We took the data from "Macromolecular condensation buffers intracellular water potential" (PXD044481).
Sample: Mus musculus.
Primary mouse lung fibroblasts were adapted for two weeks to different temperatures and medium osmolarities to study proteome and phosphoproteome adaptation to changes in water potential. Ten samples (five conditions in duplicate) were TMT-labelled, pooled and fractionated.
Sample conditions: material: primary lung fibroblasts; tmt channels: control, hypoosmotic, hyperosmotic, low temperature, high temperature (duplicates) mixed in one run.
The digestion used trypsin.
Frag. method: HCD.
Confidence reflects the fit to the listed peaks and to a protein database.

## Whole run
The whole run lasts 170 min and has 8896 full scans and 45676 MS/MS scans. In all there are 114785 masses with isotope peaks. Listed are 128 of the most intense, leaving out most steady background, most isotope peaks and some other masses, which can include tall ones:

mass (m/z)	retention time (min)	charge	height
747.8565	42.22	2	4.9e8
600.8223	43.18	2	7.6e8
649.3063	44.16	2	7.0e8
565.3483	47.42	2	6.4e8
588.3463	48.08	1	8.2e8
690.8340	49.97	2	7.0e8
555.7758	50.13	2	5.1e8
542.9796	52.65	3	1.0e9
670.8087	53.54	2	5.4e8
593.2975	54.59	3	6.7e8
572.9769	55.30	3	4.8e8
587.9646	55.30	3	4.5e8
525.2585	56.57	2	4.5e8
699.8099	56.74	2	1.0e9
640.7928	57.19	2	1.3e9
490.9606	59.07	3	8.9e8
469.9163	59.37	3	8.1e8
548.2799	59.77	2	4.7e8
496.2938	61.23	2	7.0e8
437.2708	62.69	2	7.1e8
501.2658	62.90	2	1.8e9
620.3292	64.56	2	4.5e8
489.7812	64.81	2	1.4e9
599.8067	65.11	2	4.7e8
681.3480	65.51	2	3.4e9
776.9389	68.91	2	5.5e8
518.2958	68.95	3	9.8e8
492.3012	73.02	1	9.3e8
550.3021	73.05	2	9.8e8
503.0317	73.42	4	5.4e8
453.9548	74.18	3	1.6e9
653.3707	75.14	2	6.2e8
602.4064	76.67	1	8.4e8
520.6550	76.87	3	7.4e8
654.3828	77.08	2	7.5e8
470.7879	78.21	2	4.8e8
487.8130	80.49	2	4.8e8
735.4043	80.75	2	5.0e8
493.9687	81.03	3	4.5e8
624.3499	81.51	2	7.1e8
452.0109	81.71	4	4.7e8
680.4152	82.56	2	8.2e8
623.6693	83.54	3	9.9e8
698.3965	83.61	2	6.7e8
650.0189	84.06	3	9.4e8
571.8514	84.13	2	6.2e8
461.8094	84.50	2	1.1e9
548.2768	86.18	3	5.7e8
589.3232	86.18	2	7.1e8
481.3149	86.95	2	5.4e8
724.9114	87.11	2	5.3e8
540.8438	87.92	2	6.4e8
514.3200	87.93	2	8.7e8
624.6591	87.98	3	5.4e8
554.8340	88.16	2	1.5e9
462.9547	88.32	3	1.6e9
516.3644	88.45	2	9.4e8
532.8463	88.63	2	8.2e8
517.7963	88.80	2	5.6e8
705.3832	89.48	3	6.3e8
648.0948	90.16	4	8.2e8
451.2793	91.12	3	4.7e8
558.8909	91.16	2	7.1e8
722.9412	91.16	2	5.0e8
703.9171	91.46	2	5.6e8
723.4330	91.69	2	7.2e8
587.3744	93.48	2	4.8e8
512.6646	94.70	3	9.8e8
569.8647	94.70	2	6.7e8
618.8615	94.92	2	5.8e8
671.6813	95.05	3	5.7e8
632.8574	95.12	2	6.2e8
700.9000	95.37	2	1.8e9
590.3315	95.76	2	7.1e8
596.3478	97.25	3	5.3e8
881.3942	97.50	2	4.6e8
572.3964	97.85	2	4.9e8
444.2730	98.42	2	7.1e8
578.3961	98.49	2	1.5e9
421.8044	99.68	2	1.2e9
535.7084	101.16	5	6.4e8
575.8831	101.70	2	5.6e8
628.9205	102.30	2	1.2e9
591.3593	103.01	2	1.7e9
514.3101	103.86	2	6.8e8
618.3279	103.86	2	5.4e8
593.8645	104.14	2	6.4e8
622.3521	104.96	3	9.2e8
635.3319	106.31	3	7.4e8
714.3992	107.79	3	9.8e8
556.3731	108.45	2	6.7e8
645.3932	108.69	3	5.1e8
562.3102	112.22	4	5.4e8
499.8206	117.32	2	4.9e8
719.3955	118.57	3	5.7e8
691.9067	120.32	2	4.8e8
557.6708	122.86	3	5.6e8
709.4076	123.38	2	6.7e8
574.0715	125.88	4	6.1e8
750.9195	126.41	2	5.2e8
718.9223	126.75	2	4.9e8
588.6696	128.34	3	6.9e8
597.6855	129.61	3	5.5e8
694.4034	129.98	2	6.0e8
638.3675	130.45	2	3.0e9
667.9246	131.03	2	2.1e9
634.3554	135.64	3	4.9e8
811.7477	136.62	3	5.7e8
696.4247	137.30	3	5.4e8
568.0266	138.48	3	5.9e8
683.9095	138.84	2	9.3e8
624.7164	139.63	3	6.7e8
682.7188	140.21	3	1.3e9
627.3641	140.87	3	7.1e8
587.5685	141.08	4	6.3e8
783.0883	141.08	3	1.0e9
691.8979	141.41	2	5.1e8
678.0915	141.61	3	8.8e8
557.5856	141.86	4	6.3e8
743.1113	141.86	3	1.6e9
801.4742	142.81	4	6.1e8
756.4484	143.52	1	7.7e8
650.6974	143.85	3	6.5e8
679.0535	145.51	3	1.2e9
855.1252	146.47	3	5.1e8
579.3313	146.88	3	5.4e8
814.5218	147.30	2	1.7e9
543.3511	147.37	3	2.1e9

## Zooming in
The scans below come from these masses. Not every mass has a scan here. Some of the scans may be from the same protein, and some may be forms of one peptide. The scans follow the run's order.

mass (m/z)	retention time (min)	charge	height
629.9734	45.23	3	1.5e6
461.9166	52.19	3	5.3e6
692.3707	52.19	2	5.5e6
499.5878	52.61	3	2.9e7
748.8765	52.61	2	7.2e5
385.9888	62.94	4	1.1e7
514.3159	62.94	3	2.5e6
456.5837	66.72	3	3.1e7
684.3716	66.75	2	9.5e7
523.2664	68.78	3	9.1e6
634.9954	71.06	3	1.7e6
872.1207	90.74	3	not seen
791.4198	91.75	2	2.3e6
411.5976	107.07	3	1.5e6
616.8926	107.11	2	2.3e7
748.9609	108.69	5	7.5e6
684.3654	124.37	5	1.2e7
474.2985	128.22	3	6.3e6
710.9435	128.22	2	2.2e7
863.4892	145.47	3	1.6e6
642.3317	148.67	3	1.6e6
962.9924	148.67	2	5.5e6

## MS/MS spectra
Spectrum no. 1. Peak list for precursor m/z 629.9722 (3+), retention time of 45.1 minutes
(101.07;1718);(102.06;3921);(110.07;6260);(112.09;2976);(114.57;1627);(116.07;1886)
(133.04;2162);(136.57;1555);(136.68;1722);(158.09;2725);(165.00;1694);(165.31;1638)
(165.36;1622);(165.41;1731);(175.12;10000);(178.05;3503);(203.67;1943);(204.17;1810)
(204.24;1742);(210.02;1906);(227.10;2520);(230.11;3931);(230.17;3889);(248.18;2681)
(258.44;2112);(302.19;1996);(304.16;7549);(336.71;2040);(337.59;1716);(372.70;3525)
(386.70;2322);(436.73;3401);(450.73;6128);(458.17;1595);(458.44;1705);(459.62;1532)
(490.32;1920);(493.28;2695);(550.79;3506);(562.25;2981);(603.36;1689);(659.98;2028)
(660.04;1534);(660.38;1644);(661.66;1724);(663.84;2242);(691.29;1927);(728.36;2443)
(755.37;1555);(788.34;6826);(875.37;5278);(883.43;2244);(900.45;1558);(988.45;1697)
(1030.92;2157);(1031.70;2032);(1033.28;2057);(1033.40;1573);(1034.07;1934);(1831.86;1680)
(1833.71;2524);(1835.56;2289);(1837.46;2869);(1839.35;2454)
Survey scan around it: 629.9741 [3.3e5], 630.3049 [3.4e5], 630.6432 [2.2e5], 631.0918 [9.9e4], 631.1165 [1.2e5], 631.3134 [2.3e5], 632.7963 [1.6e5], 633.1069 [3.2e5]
Top candidate: [TMT6plex]-RPC[Carbamidomethyl]EQISPEEEER (almost certain)
From: Fos-related antigen 1 (Fosl1, P48755)
Ions assigned: 101.07 immonium Q | 102.06 immonium E | 112.09 immonium R-NH3 | 133.04 immonium C(cam) | 158.09 y1-NH3 | 175.12 y1 | 230.17 intact tag | 304.16 y2 | 386.70 b4^2 | 450.73 b5^2 | 550.79 b7^2 | 562.25 y4 | 663.84 b9^2 | 691.29 y5 | 728.36 b10^2 | 755.37 b4-NH3 | 788.34 y6 | 875.37 y7 | 883.43 b5-NH3 | 900.45 b5 | 988.45 y8

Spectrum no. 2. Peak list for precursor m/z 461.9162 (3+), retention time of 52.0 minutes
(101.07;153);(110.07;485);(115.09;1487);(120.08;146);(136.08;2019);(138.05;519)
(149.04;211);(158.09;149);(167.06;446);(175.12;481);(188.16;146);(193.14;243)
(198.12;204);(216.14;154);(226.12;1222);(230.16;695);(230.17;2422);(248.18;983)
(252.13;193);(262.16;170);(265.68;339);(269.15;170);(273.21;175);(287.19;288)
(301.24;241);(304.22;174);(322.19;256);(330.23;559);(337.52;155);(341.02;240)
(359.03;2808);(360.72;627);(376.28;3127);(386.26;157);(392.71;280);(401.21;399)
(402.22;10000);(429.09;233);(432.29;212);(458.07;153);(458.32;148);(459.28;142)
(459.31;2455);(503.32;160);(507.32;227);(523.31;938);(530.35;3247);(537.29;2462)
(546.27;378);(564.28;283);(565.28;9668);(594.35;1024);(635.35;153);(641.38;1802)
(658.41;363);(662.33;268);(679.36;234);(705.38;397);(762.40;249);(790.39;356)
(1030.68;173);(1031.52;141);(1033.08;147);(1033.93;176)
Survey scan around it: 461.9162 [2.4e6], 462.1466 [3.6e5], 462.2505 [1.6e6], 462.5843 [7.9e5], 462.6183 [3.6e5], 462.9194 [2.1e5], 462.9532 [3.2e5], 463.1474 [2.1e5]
Top candidate: [TMT6plex]-GDYPQAM[Oxidation]K[TMT6plex] (almost certain)
From: Stress-induced-phosphoprotein 1 (Stip1, Q60864)
Ions assigned: 101.07 immonium Q | 136.08 immonium Y | 198.12 internal PQ-CO | 226.12 internal PQ | 230.16 y2-CH4SO^2 | 230.17 intact tag | 262.16 y2^2 | 287.19 b1 | 376.28 y1 | 402.22 b2 | 459.31 y2-CH4SO | 523.31 y2 | 530.35 y3-CH4SO | 537.29 a3 | 565.28 b3 | 594.35 y3 | 658.41 y4-CH4SO | 662.33 b4 | 705.38 y4-NH3 | 762.40 a5 | 790.39 b5

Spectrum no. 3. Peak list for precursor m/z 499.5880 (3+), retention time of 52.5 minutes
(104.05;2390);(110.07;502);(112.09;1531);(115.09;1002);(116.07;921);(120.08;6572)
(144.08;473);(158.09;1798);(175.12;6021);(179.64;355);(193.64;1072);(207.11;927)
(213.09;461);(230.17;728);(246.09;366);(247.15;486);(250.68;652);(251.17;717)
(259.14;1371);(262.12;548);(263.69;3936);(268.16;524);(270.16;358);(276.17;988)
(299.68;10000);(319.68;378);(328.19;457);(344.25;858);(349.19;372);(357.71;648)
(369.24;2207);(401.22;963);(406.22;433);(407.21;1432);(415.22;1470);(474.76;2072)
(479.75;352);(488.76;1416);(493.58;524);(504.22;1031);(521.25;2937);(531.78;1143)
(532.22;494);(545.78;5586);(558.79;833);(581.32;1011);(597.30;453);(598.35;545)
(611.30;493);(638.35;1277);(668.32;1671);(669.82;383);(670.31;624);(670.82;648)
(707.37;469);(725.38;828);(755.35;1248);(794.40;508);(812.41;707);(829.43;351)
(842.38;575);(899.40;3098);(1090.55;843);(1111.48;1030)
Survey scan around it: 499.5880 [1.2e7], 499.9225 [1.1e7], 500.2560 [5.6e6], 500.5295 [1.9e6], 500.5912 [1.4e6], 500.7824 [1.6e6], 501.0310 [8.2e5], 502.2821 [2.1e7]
Top candidate: [TMT6plex]-RPDGSSFNMTR (almost certain)
From: Fructose-bisphosphate aldolase (Aldoa, A6ZI44)
Ions assigned: 104.05 immonium M | 112.09 immonium R-NH3 | 120.08 immonium F | 158.09 y1-NH3 | 175.12 y1 | 193.64 b1^2 | 213.09 internal PD | 230.17 intact tag | 246.09 internal NM | 259.14 y2-NH3 | 262.12 internal FN | 276.17 y2 | 299.68 b3^2 | 319.68 b4-NH3^2 | 328.19 b4^2 | 406.22 b6-H2O^2 | 407.21 y3 | 415.22 b6^2 | 479.75 b7-H2O^2 | 488.76 b7^2 | 493.58 precursor-H2O^3 | 504.22 y4-NH3 | 521.25 y4 | 545.78 b8^2 | 581.32 b3-NH3 | 598.35 b3 | 611.30 b9^2 | 638.35 b4-NH3 | 668.32 y5 | 725.38 b5-NH3 | 755.35 y6 | 812.41 b6-NH3 | 829.43 b6 | 842.38 y7 | 899.40 y8 | 1090.55 b8 | 1111.48 y10

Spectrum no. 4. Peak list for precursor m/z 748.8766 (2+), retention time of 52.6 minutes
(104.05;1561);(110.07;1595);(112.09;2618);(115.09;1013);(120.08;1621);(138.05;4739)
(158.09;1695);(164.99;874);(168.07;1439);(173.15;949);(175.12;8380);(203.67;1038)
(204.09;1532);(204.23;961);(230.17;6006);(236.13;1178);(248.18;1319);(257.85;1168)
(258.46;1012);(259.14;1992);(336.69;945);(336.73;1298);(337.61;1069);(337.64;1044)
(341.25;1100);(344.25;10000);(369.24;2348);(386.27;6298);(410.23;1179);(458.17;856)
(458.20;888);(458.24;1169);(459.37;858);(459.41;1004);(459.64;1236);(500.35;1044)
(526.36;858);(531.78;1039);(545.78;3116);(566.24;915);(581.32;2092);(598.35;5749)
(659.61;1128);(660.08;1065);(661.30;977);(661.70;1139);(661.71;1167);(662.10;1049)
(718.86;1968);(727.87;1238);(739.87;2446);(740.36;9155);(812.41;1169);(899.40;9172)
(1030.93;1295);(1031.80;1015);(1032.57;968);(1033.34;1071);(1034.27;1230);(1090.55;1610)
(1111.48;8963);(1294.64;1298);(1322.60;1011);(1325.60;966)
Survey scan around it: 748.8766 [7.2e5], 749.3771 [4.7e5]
Same neutral mass as scan 3, at another charge and at about the same time. Recurring here: that scan's b3, b8, b8^2, y1, y8 and y10.
Top candidate: [TMT6plex]-RPDGSSFNMTR (highly likely)
From: Fructose-bisphosphate aldolase (Aldoa, A6ZI44)
Ions assigned: 104.05 immonium M | 112.09 immonium R-NH3 | 120.08 immonium F | 158.09 y1-NH3 | 175.12 y1 | 230.17 intact tag | 259.14 y2-NH3 | 386.27 b1 | 545.78 b8^2 | 581.32 b3-NH3 | 598.35 b3 | 739.87 precursor-H2O^2 | 740.36 precursor-NH3^2 | 812.41 b6-NH3 | 899.40 y8 | 1090.55 b8 | 1111.48 y10

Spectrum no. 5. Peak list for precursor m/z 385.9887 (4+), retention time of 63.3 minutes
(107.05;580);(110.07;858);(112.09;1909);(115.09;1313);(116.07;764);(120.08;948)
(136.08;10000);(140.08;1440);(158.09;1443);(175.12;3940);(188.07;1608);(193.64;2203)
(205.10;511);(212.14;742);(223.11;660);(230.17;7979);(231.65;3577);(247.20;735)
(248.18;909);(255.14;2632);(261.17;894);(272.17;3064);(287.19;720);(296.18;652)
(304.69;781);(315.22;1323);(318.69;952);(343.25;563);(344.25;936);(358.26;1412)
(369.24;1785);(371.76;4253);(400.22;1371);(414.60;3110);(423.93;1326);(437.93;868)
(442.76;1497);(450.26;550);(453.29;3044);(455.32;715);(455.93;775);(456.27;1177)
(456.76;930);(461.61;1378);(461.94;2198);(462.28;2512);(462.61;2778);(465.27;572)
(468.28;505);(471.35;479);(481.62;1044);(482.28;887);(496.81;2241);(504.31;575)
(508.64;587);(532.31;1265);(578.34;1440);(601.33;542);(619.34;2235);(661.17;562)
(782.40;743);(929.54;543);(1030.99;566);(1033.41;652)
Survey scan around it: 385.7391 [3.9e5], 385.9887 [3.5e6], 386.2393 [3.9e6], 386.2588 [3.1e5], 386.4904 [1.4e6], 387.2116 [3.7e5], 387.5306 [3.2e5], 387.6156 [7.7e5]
Top candidate: [TMT6plex]-RYSYLK[TMT6plex]PR (almost certain)
From: ATP synthase F(0) complex subunit e, mitochondrial (Atp5me, Q06185)
Ions assigned: 112.09 immonium R-NH3 | 136.08 immonium Y | 158.09 y1-NH3 | 175.12 y1 | 193.64 b1^2 | 230.17 intact tag | 255.14 y2-NH3 | 272.17 y2 | 315.22 y3^2 | 318.69 b3^2 | 371.76 y4^2 | 400.22 b4^2 | 423.93 b6^3 | 453.29 y5^2 | 455.32 internal K[TMT6plex]P | 456.76 b5^2 | 471.35 internal LK[TMT6plex] | 496.81 y6^2 | 532.31 b2-NH3 | 578.34 y7^2 | 619.34 b3-NH3 | 782.40 b4-NH3

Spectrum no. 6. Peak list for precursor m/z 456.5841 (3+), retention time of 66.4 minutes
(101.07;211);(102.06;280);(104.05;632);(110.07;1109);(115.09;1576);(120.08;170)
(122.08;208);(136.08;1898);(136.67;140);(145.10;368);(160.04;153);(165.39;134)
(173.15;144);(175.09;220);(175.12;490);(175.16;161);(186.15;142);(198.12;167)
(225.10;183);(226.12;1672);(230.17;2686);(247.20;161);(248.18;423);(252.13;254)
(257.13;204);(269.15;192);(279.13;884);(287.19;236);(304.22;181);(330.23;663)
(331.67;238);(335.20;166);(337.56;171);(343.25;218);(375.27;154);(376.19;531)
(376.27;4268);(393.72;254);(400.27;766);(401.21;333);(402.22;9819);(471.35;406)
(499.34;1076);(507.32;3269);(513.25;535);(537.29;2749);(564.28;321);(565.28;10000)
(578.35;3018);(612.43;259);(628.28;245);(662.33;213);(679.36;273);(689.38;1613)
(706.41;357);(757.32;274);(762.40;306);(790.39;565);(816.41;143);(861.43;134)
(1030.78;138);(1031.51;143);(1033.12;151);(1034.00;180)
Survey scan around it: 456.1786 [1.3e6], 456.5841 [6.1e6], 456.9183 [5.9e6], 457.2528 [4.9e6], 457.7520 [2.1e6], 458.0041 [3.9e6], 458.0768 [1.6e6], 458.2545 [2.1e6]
Compared with scan 2, this peptide measures about 16.00 Da lighter. The peaks in common include that scan's b1, b2, b3, b4, b5 and y1. Moved by the same mass: scan 2's y2 to 507.32, y3 to 578.35.
Top candidate: [TMT6plex]-GDYPQAMK[TMT6plex] (almost certain)
From: Stress-induced-phosphoprotein 1 (Stip1, Q60864)
Ions assigned: 101.07 immonium Q | 104.05 immonium M | 136.08 immonium Y | 198.12 internal PQ-CO | 226.12 internal PQ | 230.17 intact tag | 287.19 b1 | 376.27 y1 | 393.72 y5-NH3^2 | 402.22 b2 | 507.32 y2 | 537.29 a3 | 565.28 b3 | 578.35 y3 | 662.33 b4 | 689.38 y4-NH3 | 706.41 y4 | 762.40 a5 | 790.39 b5 | 861.43 b6
Further peaks fit a co-eluting peptide: [TMT6plex]-LGVIEDHSNR [z=3] - 175.12 y1 | 376.19 y3 | 400.27 b2 | 499.34 b3 | 513.25 y4 | 612.43 b4 | 628.28 y5 | 757.32 y6

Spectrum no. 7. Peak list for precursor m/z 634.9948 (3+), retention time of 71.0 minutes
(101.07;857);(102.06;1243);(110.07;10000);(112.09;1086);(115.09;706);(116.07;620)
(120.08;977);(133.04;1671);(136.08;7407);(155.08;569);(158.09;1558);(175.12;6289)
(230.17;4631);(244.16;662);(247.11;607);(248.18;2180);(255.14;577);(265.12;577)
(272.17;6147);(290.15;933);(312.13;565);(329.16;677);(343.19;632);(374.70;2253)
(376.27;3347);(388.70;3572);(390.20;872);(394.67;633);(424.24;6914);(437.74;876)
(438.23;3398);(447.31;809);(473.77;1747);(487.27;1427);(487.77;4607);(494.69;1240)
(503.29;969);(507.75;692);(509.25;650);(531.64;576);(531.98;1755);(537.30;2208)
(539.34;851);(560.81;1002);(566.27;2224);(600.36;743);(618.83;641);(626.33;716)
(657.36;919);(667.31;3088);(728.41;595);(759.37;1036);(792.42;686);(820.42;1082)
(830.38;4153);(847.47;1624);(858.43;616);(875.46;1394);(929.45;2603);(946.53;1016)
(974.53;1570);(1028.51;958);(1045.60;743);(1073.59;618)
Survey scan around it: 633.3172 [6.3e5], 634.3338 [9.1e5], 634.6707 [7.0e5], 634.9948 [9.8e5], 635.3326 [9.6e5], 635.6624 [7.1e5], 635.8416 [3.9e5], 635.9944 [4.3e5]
Top candidate: [TMT6plex]-RETC[Carbamidomethyl]VVVYTGYGNR (almost certain)
From: Survival motor neuron protein (Smn1, P97801)
Ions assigned: 102.06 immonium E | 112.09 immonium R-NH3 | 133.04 immonium C(cam) | 136.08 immonium Y | 158.09 y1-NH3 | 175.12 y1 | 230.17 intact tag | 247.11 internal YT-H2O | 265.12 internal YT | 329.16 y3-NH3 | 388.70 b4^2 | 438.23 b5^2 | 487.77 b6^2 | 509.25 y4 | 537.30 b7^2 | 566.27 y5 | 618.83 b8^2 | 667.31 y6 | 830.38 y7 | 847.47 a5 | 858.43 b5-NH3 | 875.46 b5 | 929.45 y8 | 946.53 a6 | 974.53 b6 | 1028.51 y9 | 1045.60 a7 | 1073.59 b7

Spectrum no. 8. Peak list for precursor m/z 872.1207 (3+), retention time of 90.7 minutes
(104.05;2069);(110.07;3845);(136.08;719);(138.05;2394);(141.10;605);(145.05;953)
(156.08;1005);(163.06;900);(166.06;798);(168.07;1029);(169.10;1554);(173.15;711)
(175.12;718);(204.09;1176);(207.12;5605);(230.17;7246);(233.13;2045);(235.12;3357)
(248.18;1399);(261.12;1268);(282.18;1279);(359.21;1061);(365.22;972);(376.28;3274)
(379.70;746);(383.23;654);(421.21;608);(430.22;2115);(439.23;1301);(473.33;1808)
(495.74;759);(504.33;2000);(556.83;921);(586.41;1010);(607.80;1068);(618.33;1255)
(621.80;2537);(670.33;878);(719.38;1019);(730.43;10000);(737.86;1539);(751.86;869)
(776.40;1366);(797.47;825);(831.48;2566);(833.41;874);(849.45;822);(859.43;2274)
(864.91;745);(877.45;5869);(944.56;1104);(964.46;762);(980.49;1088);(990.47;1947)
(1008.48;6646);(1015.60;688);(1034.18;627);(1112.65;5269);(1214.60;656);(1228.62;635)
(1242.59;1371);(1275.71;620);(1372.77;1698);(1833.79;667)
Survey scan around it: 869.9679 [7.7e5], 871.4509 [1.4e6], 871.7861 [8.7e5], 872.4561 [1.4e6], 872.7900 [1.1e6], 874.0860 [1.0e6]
Top candidate: [TMT6plex]-ESTATGTMPHPYPALTPEQK[TMT6plex] (almost certain)
From: Fructose-bisphosphate aldolase (Aldoa, A6ZI44)
Ions assigned: 104.05 immonium M | 110.07 immonium H | 136.08 immonium Y | 141.10 internal PA-CO | 169.10 internal PA | 207.12 internal PH-CO | 230.17 intact tag | 233.13 internal PY-CO | 235.12 internal PH | 261.12 internal PY | 282.18 internal PAL | 359.21 b1 | 376.28 y1 | 383.23 internal PALT | 504.33 y2 | 556.83 y8^2 | 618.33 b4 | 621.80 b10^2 | 670.33 b11^2 | 719.38 b5 | 730.43 y4 | 751.86 b12^2 | 776.40 b6 | 831.48 y5 | 849.45 a7 | 859.43 b7-H2O | 877.45 b7 | 944.56 y6 | 980.49 a8 | 990.47 b8-H2O | 1008.48 b8 | 1015.60 y7 | 1112.65 y8 | 1214.60 a10 | 1242.59 b10 | 1275.71 y9 | 1372.77 y10

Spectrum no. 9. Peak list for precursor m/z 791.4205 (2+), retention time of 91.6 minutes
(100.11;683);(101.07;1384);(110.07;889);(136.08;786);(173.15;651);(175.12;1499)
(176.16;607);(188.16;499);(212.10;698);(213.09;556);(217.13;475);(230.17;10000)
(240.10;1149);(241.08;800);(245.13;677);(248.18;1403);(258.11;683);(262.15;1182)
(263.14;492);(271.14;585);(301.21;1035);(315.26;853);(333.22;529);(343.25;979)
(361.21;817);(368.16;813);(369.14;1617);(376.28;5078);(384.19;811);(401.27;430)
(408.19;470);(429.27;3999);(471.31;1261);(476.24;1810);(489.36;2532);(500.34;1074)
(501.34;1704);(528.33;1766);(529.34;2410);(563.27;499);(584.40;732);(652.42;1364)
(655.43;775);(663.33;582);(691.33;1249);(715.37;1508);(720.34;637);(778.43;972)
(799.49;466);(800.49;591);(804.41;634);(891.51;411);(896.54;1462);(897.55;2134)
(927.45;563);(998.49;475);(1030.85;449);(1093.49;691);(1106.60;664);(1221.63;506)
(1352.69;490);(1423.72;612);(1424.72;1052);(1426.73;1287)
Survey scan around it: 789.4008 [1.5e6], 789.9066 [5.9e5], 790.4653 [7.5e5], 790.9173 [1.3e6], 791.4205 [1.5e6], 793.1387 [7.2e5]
Top candidate: [TMT6plex]-MDSQIC[Carbamidomethyl]ELK[TMT6plex] (almost certain)
From: Cerebral dopamine neurotrophic factor (Cdnf, Q8CC36)
Ions assigned: 101.07 immonium Q | 230.17 intact tag | 333.22 a1 | 361.21 b1 | 376.28 y1 | 476.24 b2 | 489.36 y2 | 563.27 b3 | 663.33 a4 | 691.33 b4 | 778.43 y4 | 804.41 b5 | 891.51 y5 | 1093.49 b7 | 1106.60 y7 | 1221.63 y8
Further peaks fit a co-eluting peptide: [TMT6plex]-IQIAPDSGGLPER [z=2] - 175.12 y1 | 471.31 b2 | 584.40 b3 | 655.43 b4 | 715.37 y7 | 927.45 y9 | 998.49 y10

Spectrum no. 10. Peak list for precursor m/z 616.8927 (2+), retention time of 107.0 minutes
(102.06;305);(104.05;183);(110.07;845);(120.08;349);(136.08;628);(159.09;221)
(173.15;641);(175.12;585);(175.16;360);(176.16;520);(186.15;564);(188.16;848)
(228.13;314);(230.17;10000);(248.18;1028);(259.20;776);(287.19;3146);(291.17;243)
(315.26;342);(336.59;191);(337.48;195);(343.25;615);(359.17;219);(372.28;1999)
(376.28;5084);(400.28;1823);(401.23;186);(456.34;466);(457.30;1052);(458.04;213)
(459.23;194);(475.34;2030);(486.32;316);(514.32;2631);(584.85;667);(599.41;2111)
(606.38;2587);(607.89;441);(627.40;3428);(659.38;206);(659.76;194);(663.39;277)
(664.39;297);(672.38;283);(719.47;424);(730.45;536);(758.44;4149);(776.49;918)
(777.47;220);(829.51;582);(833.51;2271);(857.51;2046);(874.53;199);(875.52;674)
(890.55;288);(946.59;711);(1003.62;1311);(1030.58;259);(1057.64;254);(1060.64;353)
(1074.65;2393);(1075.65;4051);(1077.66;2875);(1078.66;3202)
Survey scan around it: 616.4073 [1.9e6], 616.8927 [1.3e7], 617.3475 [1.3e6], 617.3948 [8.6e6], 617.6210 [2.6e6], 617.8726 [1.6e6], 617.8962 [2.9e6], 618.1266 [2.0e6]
Top candidate: [TMT6plex]-GLGGIMVK[TMT6plex] (almost certain)
From: Metastasis-associated protein MTA2 (Mta2, Q9R190)
Ions assigned: 104.05 immonium M | 228.13 internal LGG | 230.17 intact tag | 259.20 a1 | 287.19 b1 | 359.17 internal GGIM | 372.28 a2 | 376.28 y1 | 400.28 b2 | 457.30 b3 | 475.34 y2 | 486.32 a4 | 514.32 b4 | 599.41 a5 | 606.38 y3 | 607.89 precursor-H2O^2 | 627.40 b5 | 719.47 y4 | 730.45 a6 | 758.44 b6 | 776.49 y5 | 829.51 a7 | 833.51 y6 | 857.51 b7 | 946.59 y7

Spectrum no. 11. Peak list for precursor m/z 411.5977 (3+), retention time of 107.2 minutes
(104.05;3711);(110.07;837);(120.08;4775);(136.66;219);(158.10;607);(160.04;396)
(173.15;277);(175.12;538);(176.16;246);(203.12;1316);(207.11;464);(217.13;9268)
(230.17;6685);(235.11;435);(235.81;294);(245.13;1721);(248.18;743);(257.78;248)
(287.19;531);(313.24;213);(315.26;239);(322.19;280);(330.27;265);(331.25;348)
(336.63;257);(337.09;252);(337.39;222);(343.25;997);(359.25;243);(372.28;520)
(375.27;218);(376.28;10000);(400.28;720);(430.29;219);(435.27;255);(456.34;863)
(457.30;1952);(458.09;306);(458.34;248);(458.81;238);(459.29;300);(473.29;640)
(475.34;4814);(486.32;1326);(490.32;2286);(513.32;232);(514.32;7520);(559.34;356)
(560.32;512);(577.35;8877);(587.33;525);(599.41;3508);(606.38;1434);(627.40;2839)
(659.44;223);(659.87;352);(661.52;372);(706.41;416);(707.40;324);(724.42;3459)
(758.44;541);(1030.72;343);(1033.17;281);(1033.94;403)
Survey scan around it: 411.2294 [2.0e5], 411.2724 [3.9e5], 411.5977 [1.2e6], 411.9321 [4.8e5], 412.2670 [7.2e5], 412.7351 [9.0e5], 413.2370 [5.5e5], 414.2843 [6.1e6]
Same neutral mass as scan 10, at another charge and at about the same time. Shared peaks include scan 10's b2, b3, b4, b5, b6, y1, y2 and y3.
Top candidate: [TMT6plex]-GLGGIMVK[TMT6plex] (almost certain)
From: Metastasis-associated protein MTA2 (Mta2, Q9R190)
Ions assigned: 104.05 immonium M | 230.17 intact tag | 287.19 b1 | 359.25 y1-NH3 | 372.28 a2 | 376.28 y1 | 400.28 b2 | 457.30 b3 | 475.34 y2 | 486.32 a4 | 514.32 b4 | 599.41 a5 | 606.38 y3 | 627.40 b5 | 758.44 b6

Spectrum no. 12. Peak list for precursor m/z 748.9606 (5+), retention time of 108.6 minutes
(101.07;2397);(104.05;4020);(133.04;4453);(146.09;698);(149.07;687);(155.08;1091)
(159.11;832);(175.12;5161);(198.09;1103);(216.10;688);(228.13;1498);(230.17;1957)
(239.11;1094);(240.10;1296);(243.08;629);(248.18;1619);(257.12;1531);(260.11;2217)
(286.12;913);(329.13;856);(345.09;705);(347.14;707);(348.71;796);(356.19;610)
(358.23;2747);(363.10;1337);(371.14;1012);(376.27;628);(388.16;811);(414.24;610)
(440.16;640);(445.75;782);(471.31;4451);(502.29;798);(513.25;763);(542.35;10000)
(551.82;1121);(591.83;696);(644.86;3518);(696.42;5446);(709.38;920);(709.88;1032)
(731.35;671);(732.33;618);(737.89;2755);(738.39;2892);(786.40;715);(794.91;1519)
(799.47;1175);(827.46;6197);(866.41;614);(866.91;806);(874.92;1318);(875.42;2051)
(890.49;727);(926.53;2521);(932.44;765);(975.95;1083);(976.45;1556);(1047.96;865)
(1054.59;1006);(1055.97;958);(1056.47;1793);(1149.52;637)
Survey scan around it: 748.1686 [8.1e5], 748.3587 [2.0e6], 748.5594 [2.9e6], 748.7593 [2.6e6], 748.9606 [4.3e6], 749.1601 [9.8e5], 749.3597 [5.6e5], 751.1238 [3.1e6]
Top candidate: [TMT6plex]-QLAPGMVQQMQSVC[Carbamidomethyl]SDC[Carbamidomethyl]NGEGEVINEK[TMT6plex]DR with an M+3 precursor (highly likely)
From: DnaJ homolog subfamily A member 2 (Dnaja2, Q9QYJ0)
Ions assigned: 101.07 immonium Q | 104.05 immonium M | 133.04 immonium C(cam) | 155.08 internal PG | 175.12 y1 | 198.09 internal QS-H2O | 216.10 internal QS | 228.13 internal VQ | 230.17 intact tag | 257.12 internal QQ | 260.11 internal QM | 286.12 internal PGM | 329.13 internal MQS-H2O | 345.09 internal C[Carbamidomethyl]SD-H2O | 347.14 internal MQS | 356.19 internal VQQ | 358.23 b1 | 363.10 internal C[Carbamidomethyl]SD | 388.16 internal QQM | 445.75 y5^2 | 471.31 b2 | 502.29 y6^2 | 513.25 internal PGMVQ | 542.35 b3 | 551.82 y7^2 | 644.86 y9^2 | 696.42 b5 | 709.38 y10^2 | 709.88 y10^2+i | 737.89 y11^2 | 738.39 y11^2+i | 786.40 y12-NH3^2 | 794.91 y12^2 | 799.47 a6 | 827.46 b6 | 866.41 y13-NH3^2 | 866.91 y13-NH3^2+i | 874.92 y13^2 | 875.42 y13^2+i | 890.49 y5 | 926.53 b7 | 932.44 y14^2 | 975.95 y15^2 | 976.45 y15^2+i | 1054.59 b8 | 1055.97 y16^2 | 1056.47 y16^2+i

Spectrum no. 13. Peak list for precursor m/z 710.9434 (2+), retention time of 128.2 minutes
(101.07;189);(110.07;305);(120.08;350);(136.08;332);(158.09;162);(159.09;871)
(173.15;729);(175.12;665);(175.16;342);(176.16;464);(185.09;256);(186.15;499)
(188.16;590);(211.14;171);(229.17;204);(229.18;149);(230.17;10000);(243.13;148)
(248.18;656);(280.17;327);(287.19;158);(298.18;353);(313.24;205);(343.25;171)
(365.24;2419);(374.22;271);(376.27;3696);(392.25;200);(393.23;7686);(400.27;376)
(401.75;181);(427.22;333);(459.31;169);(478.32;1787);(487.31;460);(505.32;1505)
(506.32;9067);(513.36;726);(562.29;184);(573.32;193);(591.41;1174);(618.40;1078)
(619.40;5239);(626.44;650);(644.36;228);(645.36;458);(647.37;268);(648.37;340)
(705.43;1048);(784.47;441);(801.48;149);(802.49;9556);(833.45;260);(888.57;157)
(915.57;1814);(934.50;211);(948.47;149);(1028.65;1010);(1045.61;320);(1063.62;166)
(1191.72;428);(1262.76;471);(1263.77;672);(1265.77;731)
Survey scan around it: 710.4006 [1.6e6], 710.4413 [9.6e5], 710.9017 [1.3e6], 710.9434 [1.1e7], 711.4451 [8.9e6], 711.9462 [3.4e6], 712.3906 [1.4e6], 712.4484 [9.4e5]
Top candidate: [TMT6plex]-YLLPSLEK[TMT6plex] (almost certain)
From: Caspase activity and apoptosis inhibitor 1 (Caap1, Q8VDY9)
Ions assigned: 136.08 immonium Y | 185.09 internal PS | 211.14 internal LP | 230.17 intact tag | 243.13 internal LE | 280.17 internal LPS-H2O | 298.18 internal LPS | 365.24 a1 | 376.27 y1 | 393.23 b1 | 401.75 y5^2 | 427.22 internal PSLE | 478.32 a2 | 487.31 y2-H2O | 505.32 y2 | 506.32 b2 | 591.41 a3 | 618.40 y3 | 619.40 b3 | 705.43 y4 | 784.47 y5-H2O | 802.49 y5 | 915.57 y6 | 1028.65 y7 | 1045.61 b7

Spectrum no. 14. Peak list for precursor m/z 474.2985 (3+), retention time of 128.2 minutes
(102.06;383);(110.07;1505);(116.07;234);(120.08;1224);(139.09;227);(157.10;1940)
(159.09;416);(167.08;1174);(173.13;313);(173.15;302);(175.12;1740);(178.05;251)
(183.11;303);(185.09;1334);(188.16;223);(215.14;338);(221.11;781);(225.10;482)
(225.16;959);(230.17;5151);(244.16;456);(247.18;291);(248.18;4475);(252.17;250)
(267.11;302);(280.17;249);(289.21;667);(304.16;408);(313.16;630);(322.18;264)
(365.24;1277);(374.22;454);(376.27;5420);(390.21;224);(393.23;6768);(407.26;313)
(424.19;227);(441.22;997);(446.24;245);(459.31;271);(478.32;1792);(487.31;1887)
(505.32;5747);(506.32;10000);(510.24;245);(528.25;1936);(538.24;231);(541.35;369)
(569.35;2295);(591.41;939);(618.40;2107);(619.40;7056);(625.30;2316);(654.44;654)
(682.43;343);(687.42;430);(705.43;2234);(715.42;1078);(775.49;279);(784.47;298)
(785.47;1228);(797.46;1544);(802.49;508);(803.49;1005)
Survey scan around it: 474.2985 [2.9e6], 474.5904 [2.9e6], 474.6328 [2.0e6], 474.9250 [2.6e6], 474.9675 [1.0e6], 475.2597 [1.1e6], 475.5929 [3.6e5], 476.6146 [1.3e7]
The same neutral mass as scan 13, at another charge and at about the same time. Recurring here: that scan's b1, b2, b3, y1, y2, y3, y4 and y5.
Top candidate: [TMT6plex]-YLLPSLEK[TMT6plex] (almost certain)
From: Caspase activity and apoptosis inhibitor 1 (Caap1, Q8VDY9)
Ions assigned: 102.06 immonium E | 157.10 internal PS-CO | 167.08 internal PS-H2O | 185.09 internal PS | 230.17 intact tag | 244.16 y2-H2O^2 | 365.24 a1 | 376.27 y1 | 393.23 b1 | 478.32 a2 | 487.31 y2-H2O | 505.32 y2 | 506.32 b2 | 591.41 a3 | 618.40 y3 | 619.40 b3 | 687.42 y4-H2O | 705.43 y4 | 775.49 a5 | 784.47 y5-H2O | 785.47 b5-H2O | 802.49 y5 | 803.49 b5

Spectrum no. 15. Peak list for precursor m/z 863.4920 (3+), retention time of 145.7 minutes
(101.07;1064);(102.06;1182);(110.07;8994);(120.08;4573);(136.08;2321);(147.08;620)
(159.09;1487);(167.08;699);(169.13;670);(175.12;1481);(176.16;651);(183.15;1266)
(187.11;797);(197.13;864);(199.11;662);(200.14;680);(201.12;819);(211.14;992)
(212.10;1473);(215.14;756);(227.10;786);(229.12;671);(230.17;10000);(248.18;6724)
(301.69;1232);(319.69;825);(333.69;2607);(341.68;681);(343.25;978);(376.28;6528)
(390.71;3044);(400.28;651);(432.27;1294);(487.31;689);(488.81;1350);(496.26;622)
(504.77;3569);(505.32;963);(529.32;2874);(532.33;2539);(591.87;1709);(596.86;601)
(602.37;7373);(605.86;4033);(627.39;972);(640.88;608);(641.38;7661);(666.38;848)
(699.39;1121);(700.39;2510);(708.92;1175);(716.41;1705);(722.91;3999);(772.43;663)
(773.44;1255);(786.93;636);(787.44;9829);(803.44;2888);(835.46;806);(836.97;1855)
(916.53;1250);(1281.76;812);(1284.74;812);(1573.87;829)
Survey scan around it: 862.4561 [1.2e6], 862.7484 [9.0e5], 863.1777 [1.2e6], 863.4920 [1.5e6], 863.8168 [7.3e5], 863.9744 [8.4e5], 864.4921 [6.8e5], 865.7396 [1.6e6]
Top candidate: [TMT6plex]-FK[TMT6plex]EISFAYEVLSNPEK[TMT6plex] (almost certain)
From: DnaJ homolog subfamily A member 2 (Dnaja2, Q9QYJ0)
Ions assigned: 102.06 immonium E | 120.08 immonium F | 136.08 immonium Y | 199.11 internal PE-CO | 201.12 internal IS | 212.10 internal NP | 227.10 internal PE | 229.12 internal EV | 230.17 intact tag | 301.69 y3^2 | 376.28 y1 | 432.27 b3^2 | 487.31 y2-H2O | 488.81 b4^2 | 505.32 y2 | 532.33 b5^2 | 596.86 b6-H2O^2 | 602.37 y3 | 605.86 b6^2 | 641.38 b7^2 | 699.39 y4-NH3 | 716.41 y4 | 722.91 b8^2 | 787.44 b9^2 | 803.44 y5 | 836.97 b10^2 | 916.53 y6 | 1281.76 b7 | 1573.87 b9

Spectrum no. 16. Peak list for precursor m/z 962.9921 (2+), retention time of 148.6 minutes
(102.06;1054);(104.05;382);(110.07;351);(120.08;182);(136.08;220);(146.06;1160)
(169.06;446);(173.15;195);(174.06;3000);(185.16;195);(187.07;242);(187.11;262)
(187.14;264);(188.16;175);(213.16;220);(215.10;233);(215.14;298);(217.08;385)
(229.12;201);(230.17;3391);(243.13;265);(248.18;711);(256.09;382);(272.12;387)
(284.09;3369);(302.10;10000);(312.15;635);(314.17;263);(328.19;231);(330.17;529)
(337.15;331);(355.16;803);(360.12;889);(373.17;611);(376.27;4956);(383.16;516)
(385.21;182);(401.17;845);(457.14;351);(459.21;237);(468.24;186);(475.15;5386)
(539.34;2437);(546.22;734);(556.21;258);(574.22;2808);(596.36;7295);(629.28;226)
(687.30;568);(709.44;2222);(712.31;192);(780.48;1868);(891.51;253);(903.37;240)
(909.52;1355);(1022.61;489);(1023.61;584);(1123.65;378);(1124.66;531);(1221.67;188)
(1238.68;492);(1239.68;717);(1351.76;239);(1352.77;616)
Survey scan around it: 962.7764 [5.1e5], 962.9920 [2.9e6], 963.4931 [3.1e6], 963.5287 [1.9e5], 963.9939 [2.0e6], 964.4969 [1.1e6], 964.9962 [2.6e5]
Top candidate: [Acetyl]-MEGDVLDTLEALGYK[TMT6plex] (almost certain)
From: Protein FAM98B (Fam98b, Q80VD1)
Ions assigned: 102.06 immonium E | 104.05 immonium M | 136.08 immonium Y | 146.06 a1 | 169.06 internal EG-H2O | 174.06 b1 | 185.16 internal VL-CO | 187.07 internal EG | 187.11 internal DV-CO | 187.14 internal TL-CO | 213.16 internal VL | 215.10 internal DV | 215.14 internal TL | 217.08 internal DT | 229.12 internal LD | 230.17 intact tag | 243.13 internal LE | 272.12 internal GDV | 284.09 internal EGD-H2O | 302.10 internal EGD | 312.15 internal LDT-H2O | 314.17 internal LEA | 328.19 internal DVL | 330.17 internal LDT | 360.12 b3 | 376.27 y1 | 385.21 internal GDVL | 401.17 internal EGDV | 457.14 b4-H2O | 459.21 internal DTLE | 475.15 b4 | 539.34 y2 | 546.22 a5 | 556.21 b5-H2O | 574.22 b5 | 596.36 y3 | 687.30 b6 | 709.44 y4 | 780.48 y5 | 891.51 y6-H2O | 903.37 b8 | 909.52 y6 | 1022.61 y7 | 1023.61 y7+i | 1123.65 y8 | 1238.68 y9 | 1239.68 y9+i | 1351.76 y10

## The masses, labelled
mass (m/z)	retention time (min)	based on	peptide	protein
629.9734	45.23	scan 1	[TMT6plex]-RPC[Carbamidomethyl]EQISPEEEER	Fosl1
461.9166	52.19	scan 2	[TMT6plex]-GDYPQAM[Oxidation]K[TMT6plex]	Stip1
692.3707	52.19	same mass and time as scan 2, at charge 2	[TMT6plex]-GDYPQAM[Oxidation]K[TMT6plex]	Stip1
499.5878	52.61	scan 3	[TMT6plex]-RPDGSSFNMTR	Aldoa
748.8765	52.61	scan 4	[TMT6plex]-RPDGSSFNMTR	Aldoa
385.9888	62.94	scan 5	[TMT6plex]-RYSYLK[TMT6plex]PR	Atp5me
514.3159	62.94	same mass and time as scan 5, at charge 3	[TMT6plex]-RYSYLK[TMT6plex]PR	Atp5me
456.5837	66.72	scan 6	[TMT6plex]-GDYPQAMK[TMT6plex]	Stip1
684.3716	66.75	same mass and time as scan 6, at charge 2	[TMT6plex]-GDYPQAMK[TMT6plex]	Stip1
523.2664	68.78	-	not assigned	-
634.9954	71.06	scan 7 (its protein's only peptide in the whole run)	[TMT6plex]-RETC[Carbamidomethyl]VVVYTGYGNR	Smn1 (rests on one peptide)
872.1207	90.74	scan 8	[TMT6plex]-ESTATGTMPHPYPALTPEQK[TMT6plex]	Aldoa
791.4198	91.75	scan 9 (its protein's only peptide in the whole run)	[TMT6plex]-MDSQIC[Carbamidomethyl]ELK[TMT6plex]	Cdnf (rests on one peptide)
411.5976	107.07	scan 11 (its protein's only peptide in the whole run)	[TMT6plex]-GLGGIMVK[TMT6plex]	Mta2 (rests on one peptide)
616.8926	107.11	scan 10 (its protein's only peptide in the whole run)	[TMT6plex]-GLGGIMVK[TMT6plex]	Mta2 (rests on one peptide)
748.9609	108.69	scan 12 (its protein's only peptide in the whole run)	[TMT6plex]-QLAPGMVQQMQSVC[Carbamidomethyl]SDC[Carbamidomethyl]NGEGEVINEK[TMT6plex]DR with an M+3 precursor	Dnaja2 (rests on one peptide)
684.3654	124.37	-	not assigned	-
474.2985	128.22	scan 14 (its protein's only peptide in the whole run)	[TMT6plex]-YLLPSLEK[TMT6plex]	Caap1 (rests on one peptide)
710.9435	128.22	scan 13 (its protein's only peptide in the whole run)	[TMT6plex]-YLLPSLEK[TMT6plex]	Caap1 (rests on one peptide)
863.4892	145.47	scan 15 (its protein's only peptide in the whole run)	[TMT6plex]-FK[TMT6plex]EISFAYEVLSNPEK[TMT6plex]	Dnaja2 (rests on one peptide)
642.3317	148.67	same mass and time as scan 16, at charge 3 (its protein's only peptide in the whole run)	[Acetyl]-MEGDVLDTLEALGYK[TMT6plex]	Fam98b (rests on one peptide)
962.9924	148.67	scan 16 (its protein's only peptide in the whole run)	[Acetyl]-MEGDVLDTLEALGYK[TMT6plex]	Fam98b (rests on one peptide)

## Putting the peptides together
- Scans 3, 4 and 8: 2 peptides of Fructose-bisphosphate aldolase (Aldoa, A6ZI44). These scans cover residues 5-15 and 48-67 of its 418 residues.
- Scans 12 and 15: 2 peptides of DnaJ homolog subfamily A member 2 (Dnaja2, Q9QYJ0). These scans cover residues 47-62 and 173-201 of its 412 residues.